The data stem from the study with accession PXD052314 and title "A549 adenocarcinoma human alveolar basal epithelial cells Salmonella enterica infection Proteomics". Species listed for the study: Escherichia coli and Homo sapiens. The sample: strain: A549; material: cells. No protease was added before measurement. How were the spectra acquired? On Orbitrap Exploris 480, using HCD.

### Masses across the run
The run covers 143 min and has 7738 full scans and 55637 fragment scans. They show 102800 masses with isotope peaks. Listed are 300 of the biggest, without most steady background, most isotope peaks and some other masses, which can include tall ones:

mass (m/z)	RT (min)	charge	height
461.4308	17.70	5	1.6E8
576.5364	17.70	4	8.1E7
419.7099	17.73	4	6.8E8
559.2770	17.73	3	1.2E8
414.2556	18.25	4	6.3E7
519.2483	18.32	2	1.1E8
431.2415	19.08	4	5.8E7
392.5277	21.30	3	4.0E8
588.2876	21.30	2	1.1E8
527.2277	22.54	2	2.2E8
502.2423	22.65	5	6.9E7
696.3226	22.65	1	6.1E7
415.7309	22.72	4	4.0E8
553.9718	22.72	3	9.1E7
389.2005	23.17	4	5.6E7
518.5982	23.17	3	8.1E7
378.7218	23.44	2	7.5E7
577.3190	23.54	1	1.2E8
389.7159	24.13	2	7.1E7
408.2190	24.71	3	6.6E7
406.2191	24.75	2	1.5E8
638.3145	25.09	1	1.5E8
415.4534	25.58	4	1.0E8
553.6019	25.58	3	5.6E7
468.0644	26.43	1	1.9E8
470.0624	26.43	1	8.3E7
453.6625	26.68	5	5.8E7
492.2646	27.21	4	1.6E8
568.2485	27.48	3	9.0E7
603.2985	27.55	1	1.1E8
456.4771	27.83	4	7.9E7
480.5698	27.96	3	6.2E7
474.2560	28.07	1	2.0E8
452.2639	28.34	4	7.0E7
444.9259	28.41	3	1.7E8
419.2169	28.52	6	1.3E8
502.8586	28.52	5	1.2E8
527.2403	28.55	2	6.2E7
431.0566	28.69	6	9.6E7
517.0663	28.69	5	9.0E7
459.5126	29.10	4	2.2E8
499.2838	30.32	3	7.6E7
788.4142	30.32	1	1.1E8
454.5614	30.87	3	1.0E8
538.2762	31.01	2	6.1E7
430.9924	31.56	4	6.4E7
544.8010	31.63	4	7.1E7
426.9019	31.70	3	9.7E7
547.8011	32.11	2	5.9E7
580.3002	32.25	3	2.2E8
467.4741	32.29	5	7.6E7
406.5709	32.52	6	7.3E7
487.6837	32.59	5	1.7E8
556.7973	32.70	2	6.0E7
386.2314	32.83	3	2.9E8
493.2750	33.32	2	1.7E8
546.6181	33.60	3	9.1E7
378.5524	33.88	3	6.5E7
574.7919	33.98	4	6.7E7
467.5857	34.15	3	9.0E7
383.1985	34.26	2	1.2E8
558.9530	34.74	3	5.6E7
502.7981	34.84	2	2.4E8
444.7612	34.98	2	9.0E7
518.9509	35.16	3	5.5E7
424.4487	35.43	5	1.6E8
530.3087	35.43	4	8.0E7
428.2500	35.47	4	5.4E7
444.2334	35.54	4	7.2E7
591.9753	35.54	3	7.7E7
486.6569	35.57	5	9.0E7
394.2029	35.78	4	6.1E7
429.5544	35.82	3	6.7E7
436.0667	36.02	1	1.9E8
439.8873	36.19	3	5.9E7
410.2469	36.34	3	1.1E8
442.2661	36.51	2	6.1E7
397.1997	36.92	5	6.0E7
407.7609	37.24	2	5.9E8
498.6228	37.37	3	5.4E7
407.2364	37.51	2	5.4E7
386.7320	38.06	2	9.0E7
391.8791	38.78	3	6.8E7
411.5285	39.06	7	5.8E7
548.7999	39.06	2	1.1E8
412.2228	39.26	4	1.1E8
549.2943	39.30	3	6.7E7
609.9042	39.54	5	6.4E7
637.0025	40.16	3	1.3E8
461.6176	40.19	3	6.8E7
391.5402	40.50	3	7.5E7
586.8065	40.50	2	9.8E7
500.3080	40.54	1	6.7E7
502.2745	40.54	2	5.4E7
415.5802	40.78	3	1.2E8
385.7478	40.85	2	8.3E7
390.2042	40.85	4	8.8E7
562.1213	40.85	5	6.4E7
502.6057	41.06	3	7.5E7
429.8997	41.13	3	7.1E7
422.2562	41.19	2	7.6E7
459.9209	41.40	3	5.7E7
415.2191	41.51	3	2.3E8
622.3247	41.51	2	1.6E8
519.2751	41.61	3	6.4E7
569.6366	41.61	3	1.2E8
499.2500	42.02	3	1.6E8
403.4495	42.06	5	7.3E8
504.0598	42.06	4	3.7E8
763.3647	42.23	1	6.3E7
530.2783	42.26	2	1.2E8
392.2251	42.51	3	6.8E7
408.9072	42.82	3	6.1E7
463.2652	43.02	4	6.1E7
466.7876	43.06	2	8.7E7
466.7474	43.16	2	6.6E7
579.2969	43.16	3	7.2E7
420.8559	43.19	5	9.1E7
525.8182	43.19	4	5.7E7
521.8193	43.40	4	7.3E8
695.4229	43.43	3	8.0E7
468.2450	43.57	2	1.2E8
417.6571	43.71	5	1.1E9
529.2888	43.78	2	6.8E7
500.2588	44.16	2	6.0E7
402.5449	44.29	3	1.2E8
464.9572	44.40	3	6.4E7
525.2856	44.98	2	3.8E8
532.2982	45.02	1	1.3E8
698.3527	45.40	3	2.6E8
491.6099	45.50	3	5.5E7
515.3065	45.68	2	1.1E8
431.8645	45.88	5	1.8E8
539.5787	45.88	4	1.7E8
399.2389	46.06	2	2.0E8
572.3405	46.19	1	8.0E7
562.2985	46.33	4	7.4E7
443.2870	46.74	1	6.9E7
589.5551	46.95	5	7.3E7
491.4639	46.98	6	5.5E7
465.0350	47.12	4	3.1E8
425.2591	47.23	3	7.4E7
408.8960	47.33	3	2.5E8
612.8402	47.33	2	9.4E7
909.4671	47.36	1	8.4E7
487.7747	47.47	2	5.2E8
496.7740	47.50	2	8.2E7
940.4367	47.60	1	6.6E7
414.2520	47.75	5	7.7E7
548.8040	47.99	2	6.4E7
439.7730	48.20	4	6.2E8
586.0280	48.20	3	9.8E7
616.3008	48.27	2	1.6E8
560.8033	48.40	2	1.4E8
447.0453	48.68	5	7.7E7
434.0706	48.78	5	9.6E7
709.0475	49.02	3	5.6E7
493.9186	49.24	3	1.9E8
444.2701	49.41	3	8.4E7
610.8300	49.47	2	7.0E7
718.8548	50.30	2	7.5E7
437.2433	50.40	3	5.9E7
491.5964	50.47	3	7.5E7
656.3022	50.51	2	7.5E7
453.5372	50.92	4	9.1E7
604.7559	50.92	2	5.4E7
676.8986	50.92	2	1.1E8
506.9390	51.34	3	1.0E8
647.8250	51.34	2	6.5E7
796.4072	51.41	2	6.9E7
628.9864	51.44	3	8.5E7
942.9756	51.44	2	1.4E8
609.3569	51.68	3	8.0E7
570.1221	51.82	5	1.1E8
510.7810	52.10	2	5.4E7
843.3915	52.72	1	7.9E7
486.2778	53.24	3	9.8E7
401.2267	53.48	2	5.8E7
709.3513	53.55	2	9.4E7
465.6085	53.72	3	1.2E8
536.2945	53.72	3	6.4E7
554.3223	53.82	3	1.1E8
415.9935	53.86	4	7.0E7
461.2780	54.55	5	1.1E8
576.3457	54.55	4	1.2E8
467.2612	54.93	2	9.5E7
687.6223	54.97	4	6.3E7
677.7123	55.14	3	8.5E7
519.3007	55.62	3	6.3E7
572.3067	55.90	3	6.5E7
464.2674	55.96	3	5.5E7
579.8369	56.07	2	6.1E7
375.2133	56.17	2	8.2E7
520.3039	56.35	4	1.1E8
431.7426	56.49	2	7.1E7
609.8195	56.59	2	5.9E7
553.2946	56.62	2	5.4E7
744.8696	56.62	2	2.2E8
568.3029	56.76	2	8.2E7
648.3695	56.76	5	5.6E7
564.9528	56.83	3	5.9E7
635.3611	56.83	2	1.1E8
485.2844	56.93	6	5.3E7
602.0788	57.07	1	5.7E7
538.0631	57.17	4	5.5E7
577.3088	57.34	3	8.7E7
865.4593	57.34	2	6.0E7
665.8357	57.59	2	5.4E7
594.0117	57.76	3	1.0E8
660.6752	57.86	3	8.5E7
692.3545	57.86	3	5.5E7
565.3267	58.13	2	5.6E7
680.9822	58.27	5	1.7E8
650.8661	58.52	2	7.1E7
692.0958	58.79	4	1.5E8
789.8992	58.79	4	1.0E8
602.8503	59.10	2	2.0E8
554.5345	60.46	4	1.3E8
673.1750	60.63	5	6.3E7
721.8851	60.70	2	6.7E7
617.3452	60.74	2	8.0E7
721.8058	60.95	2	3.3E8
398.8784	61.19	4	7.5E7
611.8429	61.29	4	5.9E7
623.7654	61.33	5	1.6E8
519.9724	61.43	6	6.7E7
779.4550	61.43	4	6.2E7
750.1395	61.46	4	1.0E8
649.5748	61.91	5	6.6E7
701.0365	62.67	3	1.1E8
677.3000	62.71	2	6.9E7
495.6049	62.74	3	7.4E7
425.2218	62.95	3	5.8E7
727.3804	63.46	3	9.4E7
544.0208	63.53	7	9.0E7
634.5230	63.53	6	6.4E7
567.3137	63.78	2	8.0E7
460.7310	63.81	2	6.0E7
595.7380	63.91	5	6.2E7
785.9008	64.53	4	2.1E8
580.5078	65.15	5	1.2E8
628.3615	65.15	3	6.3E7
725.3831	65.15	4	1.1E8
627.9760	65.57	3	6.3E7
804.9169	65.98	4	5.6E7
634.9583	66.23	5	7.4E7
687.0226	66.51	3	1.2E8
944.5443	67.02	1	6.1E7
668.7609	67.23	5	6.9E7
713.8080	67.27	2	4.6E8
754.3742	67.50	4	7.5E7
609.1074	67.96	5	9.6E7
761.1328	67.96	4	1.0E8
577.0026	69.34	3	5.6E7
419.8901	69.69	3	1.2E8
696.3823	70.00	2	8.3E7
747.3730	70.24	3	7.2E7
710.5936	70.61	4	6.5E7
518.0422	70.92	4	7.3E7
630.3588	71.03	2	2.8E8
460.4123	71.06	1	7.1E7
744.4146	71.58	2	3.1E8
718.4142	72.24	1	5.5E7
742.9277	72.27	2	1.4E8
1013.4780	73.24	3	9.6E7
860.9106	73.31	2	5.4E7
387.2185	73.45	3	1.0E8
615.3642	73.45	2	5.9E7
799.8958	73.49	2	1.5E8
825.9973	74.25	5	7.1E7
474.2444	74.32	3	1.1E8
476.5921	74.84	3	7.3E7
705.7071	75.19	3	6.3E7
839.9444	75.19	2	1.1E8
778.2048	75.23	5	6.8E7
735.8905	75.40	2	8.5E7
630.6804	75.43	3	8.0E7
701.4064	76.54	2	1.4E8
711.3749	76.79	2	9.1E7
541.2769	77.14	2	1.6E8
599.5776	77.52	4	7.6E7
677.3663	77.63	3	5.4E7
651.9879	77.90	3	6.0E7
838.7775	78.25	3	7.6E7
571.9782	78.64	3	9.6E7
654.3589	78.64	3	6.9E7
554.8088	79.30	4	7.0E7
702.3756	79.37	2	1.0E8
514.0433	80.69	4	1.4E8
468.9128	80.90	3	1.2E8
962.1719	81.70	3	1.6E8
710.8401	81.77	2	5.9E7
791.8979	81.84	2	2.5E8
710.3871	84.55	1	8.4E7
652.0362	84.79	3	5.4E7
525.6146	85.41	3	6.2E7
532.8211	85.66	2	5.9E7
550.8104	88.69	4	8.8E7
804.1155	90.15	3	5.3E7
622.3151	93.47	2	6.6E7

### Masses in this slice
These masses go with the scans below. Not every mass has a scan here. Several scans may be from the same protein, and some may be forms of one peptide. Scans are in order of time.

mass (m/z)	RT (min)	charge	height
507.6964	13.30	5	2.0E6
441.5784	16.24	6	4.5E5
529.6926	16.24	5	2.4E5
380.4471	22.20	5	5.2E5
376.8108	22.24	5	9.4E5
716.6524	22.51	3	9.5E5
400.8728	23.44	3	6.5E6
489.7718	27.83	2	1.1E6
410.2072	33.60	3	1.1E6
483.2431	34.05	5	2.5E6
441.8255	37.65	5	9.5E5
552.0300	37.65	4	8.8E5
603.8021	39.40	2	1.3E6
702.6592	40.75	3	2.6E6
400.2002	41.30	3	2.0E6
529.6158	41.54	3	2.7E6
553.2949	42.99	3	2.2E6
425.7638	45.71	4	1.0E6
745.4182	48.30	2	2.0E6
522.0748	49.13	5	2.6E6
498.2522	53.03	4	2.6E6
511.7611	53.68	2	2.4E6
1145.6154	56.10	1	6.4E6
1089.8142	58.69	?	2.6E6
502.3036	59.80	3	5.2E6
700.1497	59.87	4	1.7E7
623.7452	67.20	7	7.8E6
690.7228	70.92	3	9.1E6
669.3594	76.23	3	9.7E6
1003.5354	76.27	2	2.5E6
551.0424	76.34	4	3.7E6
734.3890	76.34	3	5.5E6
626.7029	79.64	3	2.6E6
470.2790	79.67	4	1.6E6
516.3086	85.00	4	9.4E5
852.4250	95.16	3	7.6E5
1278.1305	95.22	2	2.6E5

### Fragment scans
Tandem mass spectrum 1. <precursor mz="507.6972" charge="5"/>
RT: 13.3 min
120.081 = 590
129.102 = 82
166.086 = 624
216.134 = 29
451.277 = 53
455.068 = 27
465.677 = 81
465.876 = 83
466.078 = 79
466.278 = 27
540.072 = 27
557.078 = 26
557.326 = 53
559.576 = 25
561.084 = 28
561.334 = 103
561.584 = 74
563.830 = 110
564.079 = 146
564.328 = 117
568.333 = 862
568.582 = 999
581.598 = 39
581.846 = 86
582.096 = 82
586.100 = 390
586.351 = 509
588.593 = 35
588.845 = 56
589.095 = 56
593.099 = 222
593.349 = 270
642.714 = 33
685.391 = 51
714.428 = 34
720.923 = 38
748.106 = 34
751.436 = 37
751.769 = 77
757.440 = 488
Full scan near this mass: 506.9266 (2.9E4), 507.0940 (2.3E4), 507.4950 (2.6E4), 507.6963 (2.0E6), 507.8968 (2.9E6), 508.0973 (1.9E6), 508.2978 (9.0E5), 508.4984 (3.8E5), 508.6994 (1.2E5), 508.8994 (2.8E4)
Plausible peptides:
#1 [+42.0106]-SSKKAKTKTTKKRPQRATSNVF (confidence 60%)
Explained peaks: imm. F 120.081, y1 166.086, b8++ 451.277, b20+++ 757.440

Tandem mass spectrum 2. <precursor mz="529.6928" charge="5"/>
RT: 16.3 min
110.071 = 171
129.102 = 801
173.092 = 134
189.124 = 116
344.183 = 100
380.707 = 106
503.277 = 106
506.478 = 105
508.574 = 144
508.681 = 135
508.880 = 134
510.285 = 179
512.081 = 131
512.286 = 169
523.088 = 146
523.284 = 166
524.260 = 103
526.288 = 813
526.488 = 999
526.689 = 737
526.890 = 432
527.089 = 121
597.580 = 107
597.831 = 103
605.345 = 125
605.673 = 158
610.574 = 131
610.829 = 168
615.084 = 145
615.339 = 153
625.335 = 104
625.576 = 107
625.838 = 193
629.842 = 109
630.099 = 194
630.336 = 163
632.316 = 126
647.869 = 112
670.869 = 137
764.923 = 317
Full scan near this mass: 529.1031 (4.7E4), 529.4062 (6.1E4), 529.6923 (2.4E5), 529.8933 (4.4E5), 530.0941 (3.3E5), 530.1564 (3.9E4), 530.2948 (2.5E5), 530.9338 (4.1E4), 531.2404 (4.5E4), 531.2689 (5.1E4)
Plausible peptides:
#1 KEMKDKAATLPHEQRKVHAEKVA (confidence 90%)
Explained peaks: imm. H 110.071, y2 189.124, b6++ 380.707, y13+++ 510.285, precursor-NH3^5 526.288, precursor-NH3^5 M+1 526.488, precursor-NH3^5 M+2 526.689, precursor-NH3^5 M+3 526.890, y16+++ 605.345, b5 632.316, y11++ 647.869, y13++ 764.923

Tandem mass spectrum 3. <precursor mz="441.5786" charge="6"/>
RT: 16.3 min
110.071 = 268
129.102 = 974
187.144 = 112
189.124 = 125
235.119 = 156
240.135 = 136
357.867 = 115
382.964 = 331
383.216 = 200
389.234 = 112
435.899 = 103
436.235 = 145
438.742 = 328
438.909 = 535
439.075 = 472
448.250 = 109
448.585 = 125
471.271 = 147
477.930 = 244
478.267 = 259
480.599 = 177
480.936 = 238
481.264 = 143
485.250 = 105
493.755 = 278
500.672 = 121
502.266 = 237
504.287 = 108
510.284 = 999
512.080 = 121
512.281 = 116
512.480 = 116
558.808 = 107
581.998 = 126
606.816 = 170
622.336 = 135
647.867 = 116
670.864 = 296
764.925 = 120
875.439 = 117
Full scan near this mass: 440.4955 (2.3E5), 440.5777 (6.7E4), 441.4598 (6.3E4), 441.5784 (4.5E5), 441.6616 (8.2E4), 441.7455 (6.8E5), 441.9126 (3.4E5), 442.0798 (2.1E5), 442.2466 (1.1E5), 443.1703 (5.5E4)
Same neutral mass as scan 2, at another charge and at about the same time. The peaks in common include scan 2's y2, y11++, y13++ and y13+++.
Plausible peptides:
#1 KEMKDKAATLPHEQRKVHAEKVA (confidence 90%)
Explained peaks: imm. H 110.071, y2 189.124, b2-H2O 240.135, y10+++ 389.234, precursor-NH3^6 438.742, precursor-NH3^6 M+1 438.909, precursor-NH3^6 M+2 439.075, y12+++ 477.930, y12+++ M+1 478.267, b9-NH3++ 493.755, b9++ 502.266, y13+++ 510.284, b10++ 558.808, y11++ 647.867, y13++ 764.925

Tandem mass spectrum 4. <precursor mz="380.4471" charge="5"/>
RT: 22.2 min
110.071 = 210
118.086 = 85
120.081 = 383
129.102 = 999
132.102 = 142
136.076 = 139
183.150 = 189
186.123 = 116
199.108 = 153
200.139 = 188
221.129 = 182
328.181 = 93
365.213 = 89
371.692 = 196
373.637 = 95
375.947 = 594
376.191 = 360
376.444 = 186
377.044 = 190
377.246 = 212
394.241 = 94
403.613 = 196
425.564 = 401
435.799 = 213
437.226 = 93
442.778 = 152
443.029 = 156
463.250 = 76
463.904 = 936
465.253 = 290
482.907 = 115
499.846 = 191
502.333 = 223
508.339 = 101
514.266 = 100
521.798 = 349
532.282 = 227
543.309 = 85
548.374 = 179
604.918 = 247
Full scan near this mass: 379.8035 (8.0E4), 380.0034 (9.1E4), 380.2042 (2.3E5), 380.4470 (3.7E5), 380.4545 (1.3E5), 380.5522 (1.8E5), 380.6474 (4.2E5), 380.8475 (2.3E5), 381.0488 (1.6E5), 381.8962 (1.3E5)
Plausible peptides:
#1 KTFQGKPIKARIKAKAI (confidence 90%)
Explained peaks: imm. F 120.081, y1 132.102, precursor-NH3^5 377.044, precursor-NH3^5 M+1 377.246, y11+++ 403.613, y8++ 435.799, y9++ 499.846, y11++ 604.918

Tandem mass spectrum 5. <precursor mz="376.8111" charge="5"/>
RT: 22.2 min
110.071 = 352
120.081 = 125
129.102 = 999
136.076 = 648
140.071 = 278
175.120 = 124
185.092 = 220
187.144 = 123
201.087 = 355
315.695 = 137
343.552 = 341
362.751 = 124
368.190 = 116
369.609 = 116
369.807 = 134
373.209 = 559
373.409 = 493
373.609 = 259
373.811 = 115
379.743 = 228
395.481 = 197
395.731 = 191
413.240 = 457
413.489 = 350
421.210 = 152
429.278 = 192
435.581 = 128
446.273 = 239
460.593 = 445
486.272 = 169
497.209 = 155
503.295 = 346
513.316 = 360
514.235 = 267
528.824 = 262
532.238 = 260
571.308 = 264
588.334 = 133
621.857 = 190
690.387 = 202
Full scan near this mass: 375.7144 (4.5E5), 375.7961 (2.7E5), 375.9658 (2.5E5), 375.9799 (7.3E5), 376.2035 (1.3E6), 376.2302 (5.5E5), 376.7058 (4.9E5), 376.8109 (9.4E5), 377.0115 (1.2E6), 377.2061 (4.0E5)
Plausible peptides: no reliable match

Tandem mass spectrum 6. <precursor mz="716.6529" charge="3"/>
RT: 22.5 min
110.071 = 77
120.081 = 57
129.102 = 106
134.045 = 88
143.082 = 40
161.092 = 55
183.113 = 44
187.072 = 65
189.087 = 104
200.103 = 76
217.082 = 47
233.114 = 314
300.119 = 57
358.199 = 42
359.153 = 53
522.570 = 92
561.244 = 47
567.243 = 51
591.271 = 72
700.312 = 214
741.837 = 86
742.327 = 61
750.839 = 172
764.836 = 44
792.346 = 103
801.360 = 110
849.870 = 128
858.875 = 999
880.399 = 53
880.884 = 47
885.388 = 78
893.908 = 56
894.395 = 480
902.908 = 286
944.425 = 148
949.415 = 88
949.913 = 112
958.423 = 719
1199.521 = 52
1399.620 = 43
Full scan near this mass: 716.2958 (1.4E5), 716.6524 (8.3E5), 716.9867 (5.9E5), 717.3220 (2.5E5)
Plausible peptides:
#1 STESLSDHRGGASNTTDAQVD (confidence 90%)
Explained peaks: imm. H 110.071, y1 134.045, a2 161.092, int. DA 187.072, b2 189.087, int. AQ 200.103, int. ES 217.082, y2 233.114, b3-H2O 300.119, b14++ 700.312, b15-H2O++ 741.837, b15-NH3++ 742.327, b15++ 750.839, b16++ 801.360, b17-H2O++ 849.870, b17++ 858.875, b18-H2O++ 885.388, b18++ 894.395, b19-H2O++ 949.415, b19-NH3++ 949.913, b19++ 958.423, b14 1399.620

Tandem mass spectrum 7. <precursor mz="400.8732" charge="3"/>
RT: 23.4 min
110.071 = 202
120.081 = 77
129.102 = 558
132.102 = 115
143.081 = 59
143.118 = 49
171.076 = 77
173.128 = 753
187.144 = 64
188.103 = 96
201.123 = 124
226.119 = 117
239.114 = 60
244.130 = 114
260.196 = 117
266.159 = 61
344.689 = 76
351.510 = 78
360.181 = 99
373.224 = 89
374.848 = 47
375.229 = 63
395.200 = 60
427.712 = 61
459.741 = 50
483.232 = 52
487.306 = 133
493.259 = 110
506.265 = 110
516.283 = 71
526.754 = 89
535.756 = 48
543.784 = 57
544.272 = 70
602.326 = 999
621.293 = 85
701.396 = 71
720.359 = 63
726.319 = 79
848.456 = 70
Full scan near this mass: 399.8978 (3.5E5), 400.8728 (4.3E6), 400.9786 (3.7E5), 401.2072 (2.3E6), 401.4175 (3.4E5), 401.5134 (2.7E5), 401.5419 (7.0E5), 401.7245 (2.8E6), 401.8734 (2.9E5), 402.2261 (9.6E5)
Plausible peptides:
#1 NTHKVDMDKL (confidence 99%)
Explained peaks: imm. H 110.071, y1 132.102, a2 188.103, y2 260.196, precursor-NH3+++ 395.200, y8++ 493.259, y4 506.265, y9++ 543.784, y5 621.293, y6 720.359, y7 848.456

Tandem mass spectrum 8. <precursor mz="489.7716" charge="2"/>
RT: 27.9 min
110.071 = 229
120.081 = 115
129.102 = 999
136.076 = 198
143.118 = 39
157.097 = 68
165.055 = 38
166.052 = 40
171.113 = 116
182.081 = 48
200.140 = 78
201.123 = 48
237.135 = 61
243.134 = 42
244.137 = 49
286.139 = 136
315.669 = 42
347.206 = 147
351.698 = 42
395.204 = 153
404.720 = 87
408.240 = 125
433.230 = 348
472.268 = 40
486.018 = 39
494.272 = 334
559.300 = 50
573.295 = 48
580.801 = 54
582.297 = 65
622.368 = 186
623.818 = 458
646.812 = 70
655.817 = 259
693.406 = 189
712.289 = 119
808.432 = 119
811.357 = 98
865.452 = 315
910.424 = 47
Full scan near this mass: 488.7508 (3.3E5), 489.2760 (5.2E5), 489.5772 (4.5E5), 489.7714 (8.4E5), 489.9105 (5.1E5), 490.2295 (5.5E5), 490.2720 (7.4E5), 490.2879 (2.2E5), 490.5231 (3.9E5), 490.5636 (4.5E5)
Plausible peptides:
#1 IGDAKVGRY (confidence 99%)
Explained peaks: int. VG-CO 129.102, imm. Y 136.076, a2 143.118, int. VG 157.097, b2 171.113, y1 182.081, int. AK 200.140, b3 286.139, y6++ 347.206, y3 395.204, y7++ 404.720, y8++ 433.230, y4 494.272, y5 622.368, y6 693.406, y7 808.432, y8 865.452

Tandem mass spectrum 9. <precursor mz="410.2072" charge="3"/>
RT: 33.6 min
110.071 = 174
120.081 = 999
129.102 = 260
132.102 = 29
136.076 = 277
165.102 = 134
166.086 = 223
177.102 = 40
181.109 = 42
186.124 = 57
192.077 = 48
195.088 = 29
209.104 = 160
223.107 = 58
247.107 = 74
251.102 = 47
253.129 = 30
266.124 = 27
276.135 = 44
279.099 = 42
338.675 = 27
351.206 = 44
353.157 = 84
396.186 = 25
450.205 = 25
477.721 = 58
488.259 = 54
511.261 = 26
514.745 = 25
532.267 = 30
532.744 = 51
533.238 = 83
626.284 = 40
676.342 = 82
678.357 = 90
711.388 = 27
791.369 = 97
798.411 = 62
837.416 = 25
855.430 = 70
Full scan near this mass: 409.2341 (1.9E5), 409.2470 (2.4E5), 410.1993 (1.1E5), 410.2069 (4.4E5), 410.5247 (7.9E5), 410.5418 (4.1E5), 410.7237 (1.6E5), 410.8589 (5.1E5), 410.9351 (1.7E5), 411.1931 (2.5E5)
Plausible peptides:
#1 AHGSPTGRIEGF (confidence 99%)
Explained peaks: imm. H 110.071, imm. F 120.081, y1 166.086, a2 181.109, int. HG 195.088, b2 209.104, y2 223.107, b3 266.124, b6++ 276.135, b4 353.157, b5 450.205, b11++ 532.267, y6 678.357

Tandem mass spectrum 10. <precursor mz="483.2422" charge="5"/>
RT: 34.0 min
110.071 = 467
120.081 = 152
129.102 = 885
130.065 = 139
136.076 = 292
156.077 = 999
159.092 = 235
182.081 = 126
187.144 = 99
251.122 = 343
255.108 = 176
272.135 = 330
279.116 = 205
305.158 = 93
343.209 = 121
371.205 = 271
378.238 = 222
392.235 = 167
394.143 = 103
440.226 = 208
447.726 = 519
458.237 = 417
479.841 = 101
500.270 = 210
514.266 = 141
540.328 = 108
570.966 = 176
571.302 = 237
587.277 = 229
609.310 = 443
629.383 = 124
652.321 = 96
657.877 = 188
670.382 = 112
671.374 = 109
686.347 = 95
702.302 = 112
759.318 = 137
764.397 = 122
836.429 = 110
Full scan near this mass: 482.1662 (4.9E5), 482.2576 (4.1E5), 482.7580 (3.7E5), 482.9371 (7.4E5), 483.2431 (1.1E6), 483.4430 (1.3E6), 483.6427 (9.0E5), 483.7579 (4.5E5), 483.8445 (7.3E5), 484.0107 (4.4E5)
Plausible peptides:
#1 DRVSEDGINRQKAQEWCIKH (confidence 99%)
Explained peaks: imm. H 110.071, y1 156.077, imm. W 159.092, b2-NH3 255.108, b2 272.135, a3 343.209, b3 371.205, b4-H2O 440.226, b4 458.237, precursor-NH3^5 479.841, y4 500.270, y12+++ 514.266, y14+++ 570.966, y14+++ M+1 571.302, b5 587.277, y15+++ 609.310, y16+++ 652.321, y5 686.347, b6 702.302, b7 759.318

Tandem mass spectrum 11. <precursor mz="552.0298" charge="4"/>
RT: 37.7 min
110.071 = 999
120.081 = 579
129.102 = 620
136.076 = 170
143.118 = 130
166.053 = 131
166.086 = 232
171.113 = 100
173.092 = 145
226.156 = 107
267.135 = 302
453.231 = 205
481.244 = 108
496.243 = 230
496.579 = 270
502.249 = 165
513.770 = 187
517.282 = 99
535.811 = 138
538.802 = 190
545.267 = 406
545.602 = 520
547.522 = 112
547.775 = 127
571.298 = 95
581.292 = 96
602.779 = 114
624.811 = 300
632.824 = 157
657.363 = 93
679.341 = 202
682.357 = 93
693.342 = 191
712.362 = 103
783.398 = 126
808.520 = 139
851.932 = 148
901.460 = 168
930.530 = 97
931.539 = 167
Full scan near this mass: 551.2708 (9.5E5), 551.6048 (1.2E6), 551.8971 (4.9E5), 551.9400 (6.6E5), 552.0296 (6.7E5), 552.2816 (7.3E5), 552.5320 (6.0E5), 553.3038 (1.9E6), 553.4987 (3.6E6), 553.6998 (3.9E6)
Plausible peptides:
#1 AEEEKRLRHDVMAHVHTF (confidence 90%)
Explained peaks: imm. H 110.071, imm. F 120.081, y1 166.086, a2 173.092, y2 267.135, precursor-H2O++++ 547.522, precursor-NH3++++ 547.775, b10++ 632.824, b11++ 682.357, y6-H2O 693.342, b13++ 783.398, b14++ 851.932, b15++ 901.460

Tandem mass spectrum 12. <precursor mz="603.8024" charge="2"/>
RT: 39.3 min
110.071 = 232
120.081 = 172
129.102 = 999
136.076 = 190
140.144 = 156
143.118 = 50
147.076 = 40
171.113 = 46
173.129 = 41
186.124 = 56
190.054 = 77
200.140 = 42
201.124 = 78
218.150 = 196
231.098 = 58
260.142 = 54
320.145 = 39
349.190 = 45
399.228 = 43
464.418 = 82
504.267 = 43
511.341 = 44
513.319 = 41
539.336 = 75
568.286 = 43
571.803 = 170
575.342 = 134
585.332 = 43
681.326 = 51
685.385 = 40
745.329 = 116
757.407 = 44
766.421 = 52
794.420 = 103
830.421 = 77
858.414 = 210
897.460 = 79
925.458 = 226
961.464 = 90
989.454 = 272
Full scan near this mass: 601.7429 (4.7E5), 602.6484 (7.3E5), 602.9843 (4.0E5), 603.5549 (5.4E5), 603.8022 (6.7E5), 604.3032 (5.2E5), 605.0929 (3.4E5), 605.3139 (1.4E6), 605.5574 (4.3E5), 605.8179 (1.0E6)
Plausible peptides:
#1 [+42.0106]-M[+15.9949]DGRVQLMKA (confidence 90%)
Explained peaks: b1 190.054, y2-H2O 200.140, y2-NH3 201.124, y2 218.150, y3 349.190, precursor-CH4SO++ 571.803, b6 745.329, b7-CH4SO 794.420, a7 830.421, b7 858.414, b8-CH4SO 925.458, a8 961.464, b8 989.454

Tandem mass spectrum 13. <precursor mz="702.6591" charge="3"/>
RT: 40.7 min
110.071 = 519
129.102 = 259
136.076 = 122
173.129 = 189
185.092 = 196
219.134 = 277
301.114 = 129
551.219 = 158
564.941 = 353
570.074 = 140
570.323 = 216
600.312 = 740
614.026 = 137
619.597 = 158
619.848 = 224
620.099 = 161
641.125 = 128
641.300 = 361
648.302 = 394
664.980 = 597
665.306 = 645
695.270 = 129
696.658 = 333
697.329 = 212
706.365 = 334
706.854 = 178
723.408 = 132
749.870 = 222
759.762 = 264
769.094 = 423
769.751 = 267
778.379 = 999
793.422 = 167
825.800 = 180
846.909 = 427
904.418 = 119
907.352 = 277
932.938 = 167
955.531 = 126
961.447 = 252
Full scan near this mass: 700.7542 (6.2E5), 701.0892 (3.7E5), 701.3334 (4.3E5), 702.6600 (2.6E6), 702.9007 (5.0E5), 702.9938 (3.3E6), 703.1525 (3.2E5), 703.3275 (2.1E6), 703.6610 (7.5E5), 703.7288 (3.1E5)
Plausible peptides:
#1 [+42.0106]-AAGGDHGSPDSYRSPLASRY (confidence 90%)
Explained peaks: imm. H 110.071, imm. Y 136.076, b2 185.092, int. AGGD 301.114, b6 551.219, y10++ 600.312, y18+++ 641.300, y19+++ 664.980, b8 695.270, precursor-H2O+++ 696.658, y13++ 749.870, y14++ 778.379, y7 793.422, y15++ 846.909, y16++ 904.418, b10 907.352, y17++ 932.938, y18++ 961.447

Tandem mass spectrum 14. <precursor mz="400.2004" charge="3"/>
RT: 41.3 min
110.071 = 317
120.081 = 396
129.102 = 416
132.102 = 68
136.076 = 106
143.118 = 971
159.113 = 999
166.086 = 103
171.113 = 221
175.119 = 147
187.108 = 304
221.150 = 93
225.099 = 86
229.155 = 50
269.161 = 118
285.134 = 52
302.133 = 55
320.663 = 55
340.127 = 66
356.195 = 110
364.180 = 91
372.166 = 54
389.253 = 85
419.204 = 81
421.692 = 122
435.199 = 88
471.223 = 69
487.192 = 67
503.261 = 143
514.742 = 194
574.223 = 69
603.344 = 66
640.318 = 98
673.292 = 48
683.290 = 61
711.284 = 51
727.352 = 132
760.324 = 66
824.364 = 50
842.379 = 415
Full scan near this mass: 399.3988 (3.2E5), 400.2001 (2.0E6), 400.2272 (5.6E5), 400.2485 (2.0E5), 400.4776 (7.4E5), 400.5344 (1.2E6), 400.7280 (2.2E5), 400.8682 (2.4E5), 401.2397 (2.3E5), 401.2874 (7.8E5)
Plausible peptides:
#1 AVSVDSHFSHL (confidence 99%)
Explained peaks: imm. H 110.071, imm. F 120.081, y1 132.102, a2 143.118, int. VS-CO 159.113, b2 171.113, int. VS 187.108, int. SH 225.099, y2 269.161, int. HF 285.134, int. SVD 302.133, y5++ 320.663, int. DSH 340.127, y3 356.195, y6++ 364.180, int. SHF 372.166, y7++ 421.692, y8++ 471.223, int. DSHF 487.192, y4 503.261, y9++ 514.742, y5 640.318, y6 727.352, y7-H2O 824.364, y7 842.379

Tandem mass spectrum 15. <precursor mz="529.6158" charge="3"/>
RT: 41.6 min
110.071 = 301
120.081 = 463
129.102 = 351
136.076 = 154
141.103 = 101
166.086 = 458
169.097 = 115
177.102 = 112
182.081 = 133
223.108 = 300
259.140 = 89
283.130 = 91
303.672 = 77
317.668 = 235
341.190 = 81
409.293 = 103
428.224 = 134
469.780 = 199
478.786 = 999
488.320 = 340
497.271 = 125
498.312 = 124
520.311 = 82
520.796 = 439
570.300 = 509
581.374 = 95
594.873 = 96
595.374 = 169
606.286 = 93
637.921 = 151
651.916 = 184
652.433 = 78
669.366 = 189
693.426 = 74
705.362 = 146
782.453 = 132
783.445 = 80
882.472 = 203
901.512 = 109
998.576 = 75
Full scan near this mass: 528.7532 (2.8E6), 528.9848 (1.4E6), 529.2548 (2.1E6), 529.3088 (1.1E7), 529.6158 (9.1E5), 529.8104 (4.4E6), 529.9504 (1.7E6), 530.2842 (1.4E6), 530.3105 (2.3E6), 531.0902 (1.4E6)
Plausible peptides:
#1 PAVTQHAPYFKGTAV (confidence 90%)
Explained peaks: imm. H 110.071, imm. F 120.081, imm. Y 136.076, a2 141.103, b2 169.097, b6++ 317.668, b5 497.271, b7 705.362, y8 882.472
Likely co-fragmented peptide: RGLQDVLRT/2 at m/z 529.31, with y4 488.320, b5 570.300, b6 669.366, b7 782.453, y8 901.512

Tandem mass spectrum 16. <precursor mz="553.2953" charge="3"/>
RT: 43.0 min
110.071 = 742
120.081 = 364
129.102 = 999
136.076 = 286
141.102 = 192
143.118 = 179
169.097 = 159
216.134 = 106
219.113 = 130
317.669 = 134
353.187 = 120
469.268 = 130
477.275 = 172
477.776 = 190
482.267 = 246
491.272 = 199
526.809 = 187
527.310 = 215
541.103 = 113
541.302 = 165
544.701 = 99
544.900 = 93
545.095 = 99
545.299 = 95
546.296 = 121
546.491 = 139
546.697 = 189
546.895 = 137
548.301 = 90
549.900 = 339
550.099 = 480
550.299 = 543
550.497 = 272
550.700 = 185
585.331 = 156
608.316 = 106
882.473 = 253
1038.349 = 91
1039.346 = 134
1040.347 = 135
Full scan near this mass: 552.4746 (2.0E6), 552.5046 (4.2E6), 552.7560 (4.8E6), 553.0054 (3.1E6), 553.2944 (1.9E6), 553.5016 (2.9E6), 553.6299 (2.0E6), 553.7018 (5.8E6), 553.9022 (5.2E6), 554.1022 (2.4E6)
Plausible peptides:
#1 APAVTQHAPYFKGTAV (confidence 60%)
Explained peaks: imm. H 110.071, imm. F 120.081, imm. Y 136.076, a2 141.102, b2 169.097, b7++ 353.187, b6-H2O 550.299, y8 882.473

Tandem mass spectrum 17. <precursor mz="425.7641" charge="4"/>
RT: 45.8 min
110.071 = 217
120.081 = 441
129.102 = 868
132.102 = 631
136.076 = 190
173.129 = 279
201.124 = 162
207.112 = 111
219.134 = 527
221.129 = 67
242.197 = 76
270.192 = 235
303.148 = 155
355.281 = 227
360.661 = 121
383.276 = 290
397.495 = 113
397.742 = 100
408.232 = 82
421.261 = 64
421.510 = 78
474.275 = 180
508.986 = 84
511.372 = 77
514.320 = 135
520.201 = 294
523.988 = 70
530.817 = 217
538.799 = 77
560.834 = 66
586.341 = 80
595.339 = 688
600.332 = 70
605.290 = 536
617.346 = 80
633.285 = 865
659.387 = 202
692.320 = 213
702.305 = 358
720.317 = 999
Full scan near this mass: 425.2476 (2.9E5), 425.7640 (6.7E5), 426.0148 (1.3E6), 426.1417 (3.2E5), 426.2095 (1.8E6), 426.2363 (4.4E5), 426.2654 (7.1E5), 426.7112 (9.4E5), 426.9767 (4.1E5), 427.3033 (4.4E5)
Plausible peptides:
#1 RLLKELPRGRTFTL (confidence 90%)
Explained peaks: imm. F 120.081, y1 132.102, a2 242.197, b2 270.192, a3 355.281, b3 383.276, precursor-H2O++++ 421.261, precursor-NH3++++ 421.510, y8++ 474.275, b4 511.372, y9++ 530.817, y10++ 595.339, y11++ 659.387

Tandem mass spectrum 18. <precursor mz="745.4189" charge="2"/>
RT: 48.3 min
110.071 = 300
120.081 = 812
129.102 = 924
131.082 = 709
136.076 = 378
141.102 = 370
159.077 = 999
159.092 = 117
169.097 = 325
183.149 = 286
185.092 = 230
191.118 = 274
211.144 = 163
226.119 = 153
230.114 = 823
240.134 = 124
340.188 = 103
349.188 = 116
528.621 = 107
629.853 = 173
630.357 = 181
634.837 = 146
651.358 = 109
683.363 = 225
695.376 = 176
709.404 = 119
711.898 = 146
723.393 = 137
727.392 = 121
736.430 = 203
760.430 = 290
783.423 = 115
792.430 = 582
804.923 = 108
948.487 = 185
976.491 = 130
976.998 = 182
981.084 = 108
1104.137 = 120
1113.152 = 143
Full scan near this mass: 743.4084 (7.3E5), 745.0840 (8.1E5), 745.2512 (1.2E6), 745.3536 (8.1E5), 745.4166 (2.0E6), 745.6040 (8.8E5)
Plausible peptides: unidentified

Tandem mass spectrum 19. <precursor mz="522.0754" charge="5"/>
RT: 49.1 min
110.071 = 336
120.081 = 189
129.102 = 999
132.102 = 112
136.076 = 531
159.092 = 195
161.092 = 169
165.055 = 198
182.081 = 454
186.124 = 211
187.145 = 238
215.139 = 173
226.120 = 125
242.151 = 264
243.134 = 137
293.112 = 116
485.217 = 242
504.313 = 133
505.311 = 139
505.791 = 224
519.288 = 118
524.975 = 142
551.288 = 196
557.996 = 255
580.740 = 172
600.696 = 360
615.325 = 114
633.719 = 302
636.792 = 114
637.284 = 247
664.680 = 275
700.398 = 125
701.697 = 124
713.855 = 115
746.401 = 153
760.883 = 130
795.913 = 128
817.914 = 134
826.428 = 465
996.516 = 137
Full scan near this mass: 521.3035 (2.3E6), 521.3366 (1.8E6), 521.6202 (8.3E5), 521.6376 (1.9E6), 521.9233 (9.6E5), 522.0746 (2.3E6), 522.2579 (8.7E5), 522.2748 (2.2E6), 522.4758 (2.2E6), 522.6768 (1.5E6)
Plausible peptides:
#1 MNKLQPGSVPKINRSMQNWHQL (confidence 60%)
Explained peaks: imm. H 110.071, y1 132.102, imm. W 159.092, y2-H2O 242.151, y2-NH3 243.134, y13+++ 551.288, b5 615.325, y17+++ 664.680, y11++ 713.855, y13-NH3++ 817.914, y13++ 826.428, y17++ 996.516

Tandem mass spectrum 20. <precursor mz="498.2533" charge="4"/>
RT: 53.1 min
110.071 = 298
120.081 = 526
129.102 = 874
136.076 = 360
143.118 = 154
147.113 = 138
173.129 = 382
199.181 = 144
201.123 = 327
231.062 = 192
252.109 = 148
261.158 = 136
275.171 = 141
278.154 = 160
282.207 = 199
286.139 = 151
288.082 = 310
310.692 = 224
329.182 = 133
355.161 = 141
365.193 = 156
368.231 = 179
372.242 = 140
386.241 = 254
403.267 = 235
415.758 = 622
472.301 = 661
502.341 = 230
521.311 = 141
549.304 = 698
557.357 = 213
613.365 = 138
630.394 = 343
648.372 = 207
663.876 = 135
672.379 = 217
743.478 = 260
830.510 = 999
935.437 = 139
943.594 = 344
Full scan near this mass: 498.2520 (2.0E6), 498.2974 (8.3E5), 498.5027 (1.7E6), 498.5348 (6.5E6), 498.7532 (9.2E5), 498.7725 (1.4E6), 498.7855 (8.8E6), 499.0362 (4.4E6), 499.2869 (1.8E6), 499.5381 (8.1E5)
Plausible peptides:
#1 LNHPYFNDLDNQIKKM (confidence 60%)
#2 KELEFRSGGDVDHSTLVT (confidence 5%)
Different peptides fit this precursor.
Explained peaks for the leading candidate: imm. H 110.071, imm. F 120.081, imm. Y 136.076, y2 278.154, b3 365.193
Likely co-fragmented peptide: GSKIYVDDGLISLQVKQK/4 at m/z 498.53, with y1 147.113, y2 275.171, b4 386.241, y3 403.267, b5 549.304, y5 630.394, b6 648.372, y6 743.478, y7 830.510, y8 943.594

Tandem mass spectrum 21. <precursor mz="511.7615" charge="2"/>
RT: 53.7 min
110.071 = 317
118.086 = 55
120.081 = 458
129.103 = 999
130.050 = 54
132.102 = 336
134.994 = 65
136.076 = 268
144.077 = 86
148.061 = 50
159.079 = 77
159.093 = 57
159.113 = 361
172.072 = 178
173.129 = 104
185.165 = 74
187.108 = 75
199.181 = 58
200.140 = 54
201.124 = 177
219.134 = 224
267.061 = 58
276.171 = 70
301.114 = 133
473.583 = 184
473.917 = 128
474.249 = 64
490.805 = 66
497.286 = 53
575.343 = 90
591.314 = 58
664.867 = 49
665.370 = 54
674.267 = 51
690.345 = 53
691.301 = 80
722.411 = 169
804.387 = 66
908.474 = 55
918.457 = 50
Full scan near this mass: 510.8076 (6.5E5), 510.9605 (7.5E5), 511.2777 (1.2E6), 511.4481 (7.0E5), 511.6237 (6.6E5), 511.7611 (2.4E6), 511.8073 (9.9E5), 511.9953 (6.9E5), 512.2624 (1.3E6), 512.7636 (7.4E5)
Plausible peptides:
#1 NGEFKDLSL (confidence 95%)
Explained peaks: imm. F 120.081, y1 132.102, a2 144.077, b2 172.072, y2-H2O 201.124, y2 219.134, b3 301.114, y5 575.343, b6 691.301, y6 722.411, b7 804.387, y8 908.474

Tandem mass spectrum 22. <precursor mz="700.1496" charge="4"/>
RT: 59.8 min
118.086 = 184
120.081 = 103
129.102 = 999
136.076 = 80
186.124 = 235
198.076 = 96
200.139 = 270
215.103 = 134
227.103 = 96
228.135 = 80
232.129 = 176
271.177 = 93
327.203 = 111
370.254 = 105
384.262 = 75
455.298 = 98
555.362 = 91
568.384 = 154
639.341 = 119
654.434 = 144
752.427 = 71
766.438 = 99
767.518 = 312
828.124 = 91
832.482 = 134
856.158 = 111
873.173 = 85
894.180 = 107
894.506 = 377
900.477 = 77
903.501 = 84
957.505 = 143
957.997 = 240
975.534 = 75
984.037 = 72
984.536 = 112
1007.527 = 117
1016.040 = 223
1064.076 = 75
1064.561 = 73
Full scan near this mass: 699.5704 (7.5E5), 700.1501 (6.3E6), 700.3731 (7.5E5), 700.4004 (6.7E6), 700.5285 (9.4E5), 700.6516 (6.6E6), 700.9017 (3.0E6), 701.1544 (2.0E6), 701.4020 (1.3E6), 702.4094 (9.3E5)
Plausible peptides: none found

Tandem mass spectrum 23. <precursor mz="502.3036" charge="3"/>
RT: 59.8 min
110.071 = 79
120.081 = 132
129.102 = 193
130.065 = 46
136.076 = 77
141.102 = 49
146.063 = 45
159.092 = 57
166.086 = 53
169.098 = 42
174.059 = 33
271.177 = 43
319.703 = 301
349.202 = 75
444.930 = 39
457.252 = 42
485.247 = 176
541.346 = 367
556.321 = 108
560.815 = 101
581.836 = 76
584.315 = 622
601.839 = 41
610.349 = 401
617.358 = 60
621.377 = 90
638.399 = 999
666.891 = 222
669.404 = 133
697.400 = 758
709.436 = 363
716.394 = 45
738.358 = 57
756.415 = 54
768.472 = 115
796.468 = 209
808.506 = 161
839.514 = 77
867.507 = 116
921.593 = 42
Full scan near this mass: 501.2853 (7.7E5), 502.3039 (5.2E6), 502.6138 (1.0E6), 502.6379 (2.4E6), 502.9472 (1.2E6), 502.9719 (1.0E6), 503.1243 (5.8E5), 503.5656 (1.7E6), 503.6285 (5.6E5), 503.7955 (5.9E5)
Plausible peptides:
#1 RGDGVVLVAPPLRVG (confidence 90%)
Explained peaks: int. AP-CO 141.102, int. AP 169.098, y5++ 271.177, y6++ 319.703, b7++ 349.202, a5 457.252, b5 485.247, y5 541.346, a6 556.321, b6 584.315, y6-NH3 621.377, y6 638.399, a7 669.404, b7 697.400, y7 709.436, a8 768.472, b8 796.468, y8 808.506, a9 839.514, b9 867.507, y9 921.593

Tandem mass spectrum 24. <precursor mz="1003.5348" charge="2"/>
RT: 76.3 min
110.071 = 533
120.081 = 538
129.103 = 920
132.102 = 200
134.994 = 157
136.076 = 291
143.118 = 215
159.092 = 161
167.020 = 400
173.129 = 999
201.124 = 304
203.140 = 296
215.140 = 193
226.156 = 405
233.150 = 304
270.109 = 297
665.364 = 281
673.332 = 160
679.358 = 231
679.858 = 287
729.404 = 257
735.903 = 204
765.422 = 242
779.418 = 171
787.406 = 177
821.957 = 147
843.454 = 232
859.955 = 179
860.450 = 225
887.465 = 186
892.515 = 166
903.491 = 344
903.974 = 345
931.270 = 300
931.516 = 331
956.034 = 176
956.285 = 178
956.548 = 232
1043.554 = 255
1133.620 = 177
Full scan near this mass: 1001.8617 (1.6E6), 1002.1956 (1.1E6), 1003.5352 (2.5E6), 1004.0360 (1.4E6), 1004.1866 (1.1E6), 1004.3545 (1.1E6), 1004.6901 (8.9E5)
Plausible peptides:
#1 SIGPDFQKGLKDGTILCTL (confidence 90%)
Explained peaks: imm. F 120.081, y1 132.102, a2 173.129, b2 201.124, y2-H2O 215.140, y2 233.150, int. GPD 270.109, int. PDFQKG 673.332, b15++ 779.418, b17++ 887.465, b10 1043.554, y11 1133.620

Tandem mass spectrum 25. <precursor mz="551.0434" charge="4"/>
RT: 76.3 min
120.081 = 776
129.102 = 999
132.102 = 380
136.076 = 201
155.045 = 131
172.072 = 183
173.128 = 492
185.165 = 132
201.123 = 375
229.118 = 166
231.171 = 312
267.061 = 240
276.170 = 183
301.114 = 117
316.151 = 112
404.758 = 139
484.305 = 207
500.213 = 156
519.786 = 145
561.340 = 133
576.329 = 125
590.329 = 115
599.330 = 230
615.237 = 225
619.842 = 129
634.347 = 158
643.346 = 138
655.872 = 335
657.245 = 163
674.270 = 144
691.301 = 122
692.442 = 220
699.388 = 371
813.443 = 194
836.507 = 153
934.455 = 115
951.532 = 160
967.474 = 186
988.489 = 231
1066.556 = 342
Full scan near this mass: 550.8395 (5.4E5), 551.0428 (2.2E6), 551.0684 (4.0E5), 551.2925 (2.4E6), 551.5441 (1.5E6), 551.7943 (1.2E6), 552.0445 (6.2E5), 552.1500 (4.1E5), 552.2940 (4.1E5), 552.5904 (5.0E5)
Against scan 21, this peptide measures about 1178.64 Da heavier. Recurring here: scan 21's b2, b3, b6 and y1.
Plausible peptides:
#1 NGEFKDLSLDDFKGKYLVL (confidence 99%)
Explained peaks: imm. F 120.081, y1 132.102, imm. Y 136.076, b2-NH3 155.045, b2 172.072, int. LS-CO 173.128, int. LS 201.123, int. DL 229.118, y2 231.171, int. FK 276.170, b3 301.114, int. DLS 316.151, y8++ 484.305, y10-H2O++ 590.329, y10++ 599.330, y16+++ 634.347, y11++ 655.872, b6 691.301, y12++ 699.388, y14++ 813.443

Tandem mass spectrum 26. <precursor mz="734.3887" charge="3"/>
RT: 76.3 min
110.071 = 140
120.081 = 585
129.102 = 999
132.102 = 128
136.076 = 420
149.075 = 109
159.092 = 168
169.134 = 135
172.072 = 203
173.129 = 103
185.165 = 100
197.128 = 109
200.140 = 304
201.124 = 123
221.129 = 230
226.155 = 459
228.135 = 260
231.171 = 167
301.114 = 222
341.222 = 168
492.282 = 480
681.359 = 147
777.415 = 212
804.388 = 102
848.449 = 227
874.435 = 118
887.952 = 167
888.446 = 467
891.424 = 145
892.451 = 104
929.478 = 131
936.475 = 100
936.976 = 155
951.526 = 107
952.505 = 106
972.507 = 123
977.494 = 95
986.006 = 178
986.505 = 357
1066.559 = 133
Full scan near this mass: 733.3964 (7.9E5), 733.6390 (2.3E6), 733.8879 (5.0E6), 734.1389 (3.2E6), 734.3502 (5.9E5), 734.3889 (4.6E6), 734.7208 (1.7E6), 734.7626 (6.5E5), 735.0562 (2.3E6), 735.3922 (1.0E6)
The same neutral mass as scan 25, in a different charge state and at about the same time. Shared peaks include scan 25's b2, b3, y1 and y2.
Plausible peptides:
#1 NGEFKDLSLDDFKGKYLVL (confidence 90%)
Explained peaks: imm. F 120.081, y1 132.102, imm. Y 136.076, b2 172.072, y2 231.171, b3 301.114, b7 804.388, b8 891.424, b17-NH3++ 977.494, b17++ 986.006, b9-H2O 986.505

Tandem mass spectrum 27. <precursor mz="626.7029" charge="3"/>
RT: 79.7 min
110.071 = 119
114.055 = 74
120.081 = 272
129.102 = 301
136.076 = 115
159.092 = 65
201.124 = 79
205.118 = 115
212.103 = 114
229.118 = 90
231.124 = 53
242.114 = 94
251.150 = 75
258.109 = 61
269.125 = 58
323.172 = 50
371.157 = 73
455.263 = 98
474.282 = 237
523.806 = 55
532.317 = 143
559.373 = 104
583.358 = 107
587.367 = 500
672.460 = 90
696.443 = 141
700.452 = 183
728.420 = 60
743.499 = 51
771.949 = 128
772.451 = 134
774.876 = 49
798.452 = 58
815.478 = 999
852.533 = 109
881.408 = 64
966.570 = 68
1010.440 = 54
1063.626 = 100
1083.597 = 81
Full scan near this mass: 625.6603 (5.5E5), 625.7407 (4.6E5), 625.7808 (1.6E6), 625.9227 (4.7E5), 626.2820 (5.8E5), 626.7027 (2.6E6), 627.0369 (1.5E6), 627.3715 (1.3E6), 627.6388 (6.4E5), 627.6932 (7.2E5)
Plausible peptides:
#1 RGLFIIDPNGVIKHLSV (confidence 99%)
Explained peaks: imm. H 110.071, imm. F 120.081, int. LS 201.124, y2 205.118, int. PN 212.103, int. ID 229.118, int. HL 251.150, int. PNG 269.125, y4 455.263, b4 474.282, y10-NH3++ 523.806, y10++ 532.317, a5 559.373, y5 583.358, b5 587.367, a6 672.460, y6 696.443, b6 700.452, b14-H2O++ 771.949, b14-NH3++ 772.451, b7-NH3 798.452, b7 815.478, y8 852.533, y9 966.570, y10 1063.626, b10 1083.597

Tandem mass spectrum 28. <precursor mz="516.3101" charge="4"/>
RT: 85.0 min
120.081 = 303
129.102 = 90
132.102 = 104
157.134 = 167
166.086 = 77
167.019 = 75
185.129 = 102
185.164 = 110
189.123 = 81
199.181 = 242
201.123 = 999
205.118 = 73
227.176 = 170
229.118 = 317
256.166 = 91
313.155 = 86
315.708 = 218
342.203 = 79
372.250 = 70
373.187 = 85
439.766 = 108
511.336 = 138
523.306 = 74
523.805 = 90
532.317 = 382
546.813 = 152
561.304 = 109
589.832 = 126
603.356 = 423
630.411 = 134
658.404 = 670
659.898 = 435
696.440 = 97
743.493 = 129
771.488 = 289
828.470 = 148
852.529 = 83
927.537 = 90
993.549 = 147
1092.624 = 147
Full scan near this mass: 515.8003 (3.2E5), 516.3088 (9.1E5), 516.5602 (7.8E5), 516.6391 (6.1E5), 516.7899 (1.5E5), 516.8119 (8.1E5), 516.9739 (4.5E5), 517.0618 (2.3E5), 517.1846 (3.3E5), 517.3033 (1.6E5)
Against scan 27, this peptide measures about 184.12 Da heavier. Shared peaks include that scan's y2, y6, y8 and y10++. Shifted by that mass: scan 27's b4 to 658.404 (b6 here), b5 to 771.488 (b7 here).
Plausible peptides:
#1 ALRGLFIIDPNGVIKHLSV (confidence 99%)
Explained peaks: imm. F 120.081, a2 157.134, b2 185.129, y2 205.118, int. IID 342.203, b5 511.336, y10-H2O++ 523.306, y10-NH3++ 523.805, y10++ 532.317, y11++ 589.832, a6 630.411, b6 658.404, y6 696.440, a7 743.493, b7 771.488, y8 852.529

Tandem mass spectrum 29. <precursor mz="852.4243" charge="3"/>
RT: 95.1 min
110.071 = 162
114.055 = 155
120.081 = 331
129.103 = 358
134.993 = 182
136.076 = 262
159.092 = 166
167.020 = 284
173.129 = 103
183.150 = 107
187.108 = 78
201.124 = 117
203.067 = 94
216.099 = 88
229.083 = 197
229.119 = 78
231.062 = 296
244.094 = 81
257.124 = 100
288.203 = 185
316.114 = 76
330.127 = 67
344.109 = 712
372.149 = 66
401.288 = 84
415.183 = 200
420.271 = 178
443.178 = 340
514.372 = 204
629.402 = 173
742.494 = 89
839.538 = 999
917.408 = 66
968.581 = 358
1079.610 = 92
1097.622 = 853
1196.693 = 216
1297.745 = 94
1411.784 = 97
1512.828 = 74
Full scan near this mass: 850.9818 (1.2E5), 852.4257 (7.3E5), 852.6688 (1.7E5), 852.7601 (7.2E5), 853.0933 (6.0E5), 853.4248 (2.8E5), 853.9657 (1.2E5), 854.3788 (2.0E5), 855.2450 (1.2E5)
Plausible peptides:
#1 [+42.0106]-ADDVDQQQTTNTVEEPLDLIRL (confidence 99%)
Explained peaks: b1 114.055, int. TV-CO 173.129, int. TV 201.124, int. DD-CO 203.067, int. TN 216.099, b2 229.083, int. VE 229.119, int. DD 231.062, int. DQ 244.094, int. QQ 257.124, y2 288.203, a3 316.114, b3 344.109, int. DQQ 372.149, y3 401.288, a4 415.183, y7++ 420.271, b4 443.178, y4 514.372, y5 629.402, y7 839.538, y8 968.581, y9-H2O 1079.610, y9 1097.622, y10 1196.693, y11 1297.745, y12 1411.784, y13 1512.828

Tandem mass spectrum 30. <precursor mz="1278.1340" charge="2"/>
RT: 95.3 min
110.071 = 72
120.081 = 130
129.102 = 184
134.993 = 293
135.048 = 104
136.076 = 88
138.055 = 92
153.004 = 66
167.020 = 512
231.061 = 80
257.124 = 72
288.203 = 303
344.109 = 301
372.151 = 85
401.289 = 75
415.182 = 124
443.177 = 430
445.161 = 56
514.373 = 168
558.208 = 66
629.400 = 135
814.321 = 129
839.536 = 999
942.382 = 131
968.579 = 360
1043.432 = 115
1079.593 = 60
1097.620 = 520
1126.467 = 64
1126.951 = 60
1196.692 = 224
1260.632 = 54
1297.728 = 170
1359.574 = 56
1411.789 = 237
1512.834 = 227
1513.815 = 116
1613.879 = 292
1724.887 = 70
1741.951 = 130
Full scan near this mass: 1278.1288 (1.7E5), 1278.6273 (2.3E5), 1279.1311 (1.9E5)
The same neutral mass as scan 29, at another charge and at about the same time. Shared peaks include scan 29's y5, y7, y8, y9, y10, y11, y12 and y13.
Plausible peptides:
#1 [+42.0106]-ADDVDQQQTTNTVEEPLDLIRL (confidence 90%)
Explained peaks: int. DD 231.061, int. QQ 257.124, y2 288.203, b3 344.109, int. DQQ 372.151, y3 401.289, a4 415.182, b4 443.177, int. DDVD 445.161, y4 514.373, b5 558.208, y5 629.400, b7 814.321, y7 839.536, b8 942.382, y8 968.579, b9 1043.432, y9 1097.620, b10-H2O 1126.467, y10 1196.692, y11 1297.728, b12 1359.574, y12 1411.789, y13 1512.834, y14 1613.879, y15-NH3 1724.887, y15 1741.951

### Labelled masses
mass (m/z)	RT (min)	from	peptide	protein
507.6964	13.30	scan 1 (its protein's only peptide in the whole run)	[+42.0106]-SSKKAKTKTTKKRPQRATSNVF (uncertain)	MYL12B, if the peptide is right (rests on one peptide)
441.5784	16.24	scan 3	KEMKDKAATLPHEQRKVHAEKVA	AAGAB
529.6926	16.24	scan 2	KEMKDKAATLPHEQRKVHAEKVA	AAGAB
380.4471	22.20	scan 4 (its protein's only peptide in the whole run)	KTFQGKPIKARIKAKAI	LARP4B (rests on one peptide)
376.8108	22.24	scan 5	no label	-
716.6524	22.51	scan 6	STESLSDHRGGASNTTDAQVD	AAGAB
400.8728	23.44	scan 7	NTHKVDMDKL	GIPC1
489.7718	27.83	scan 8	IGDAKVGRY	GIPC1
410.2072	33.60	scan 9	AHGSPTGRIEGF	GIPC1
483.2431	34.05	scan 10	DRVSEDGINRQKAQEWCIKH	AAGAB
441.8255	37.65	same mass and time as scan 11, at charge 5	AEEEKRLRHDVMAHVHTF	ADSL
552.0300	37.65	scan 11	AEEEKRLRHDVMAHVHTF	ADSL
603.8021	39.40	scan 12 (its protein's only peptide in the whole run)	[+42.0106]-M[+15.9949]DGRVQLMKA	RTL8A (rests on one peptide)
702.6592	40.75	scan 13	[+42.0106]-AAGGDHGSPDSYRSPLASRY	ADSL
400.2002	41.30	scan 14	AVSVDSHFSHL	PRDX3
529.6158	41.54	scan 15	PAVTQHAPYFKGTAV	PRDX3
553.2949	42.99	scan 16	APAVTQHAPYFKGTAV (uncertain)	PRDX3, if the peptide is right
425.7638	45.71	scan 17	RLLKELPRGRTFTL	GIPC1
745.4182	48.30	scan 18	no label	-
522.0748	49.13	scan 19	MNKLQPGSVPKINRSMQNWHQL (uncertain)	CNN2, if the peptide is right
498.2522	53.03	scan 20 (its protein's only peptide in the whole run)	LNHPYFNDLDNQIKKM (uncertain)	CDK1, if the peptide is right (rests on one peptide)
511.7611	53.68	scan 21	NGEFKDLSL	PRDX3
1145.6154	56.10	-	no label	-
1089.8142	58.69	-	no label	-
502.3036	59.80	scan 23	RGDGVVLVAPPLRVG	LSM3
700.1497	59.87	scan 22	no label	-
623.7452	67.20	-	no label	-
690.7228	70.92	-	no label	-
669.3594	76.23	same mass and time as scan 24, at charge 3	SIGPDFQKGLKDGTILCTL	CNN2
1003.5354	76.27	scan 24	SIGPDFQKGLKDGTILCTL	CNN2
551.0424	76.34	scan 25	NGEFKDLSLDDFKGKYLVL	PRDX3
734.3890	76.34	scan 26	NGEFKDLSLDDFKGKYLVL	PRDX3
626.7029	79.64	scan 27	RGLFIIDPNGVIKHLSV	PRDX3
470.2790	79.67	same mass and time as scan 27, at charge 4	RGLFIIDPNGVIKHLSV	PRDX3
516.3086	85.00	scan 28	ALRGLFIIDPNGVIKHLSV	PRDX3
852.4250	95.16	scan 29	[+42.0106]-ADDVDQQQTTNTVEEPLDLIRL	LSM3
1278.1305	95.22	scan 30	[+42.0106]-ADDVDQQQTTNTVEEPLDLIRL	LSM3

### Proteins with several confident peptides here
- Scans 2, 3, 6 and 10: 3 peptides of Alpha- and gamma-adaptin-binding protein p34 (AAGAB, Q6PD74). These scans cover residues 115-134, 215-235 and 270-292 of its 315 residues.
- Scans 7, 8, 9 and 17: 4 peptides of PDZ domain-containing protein GIPC1 (GIPC1, O14908). These scans cover residues 65-76, 103-112, 196-209 and 325-333 of its 333 residues.
- Scans 11 and 13: 2 peptides of Adenylosuccinate lyase (ADSL, P30566). These scans cover residues 2-21 and 78-95 of its 484 residues.
- Scans 14, 15, 21, 25, 26, 27 and 28: 6 peptides of Thioredoxin-dependent peroxide reductase, mitochondrial (PRDX3, P30048). These scans cover residues 63-77, 79-97, 131-141 and 182-200 of its 256 residues. Scan 16 may belong here too.
- Scans 23, 29 and 30: 2 peptides of U6 snRNA-associated Sm-like protein LSm3 (LSM3, P62310). These scans cover residues 2-23 and 88-102 of its 102 residues.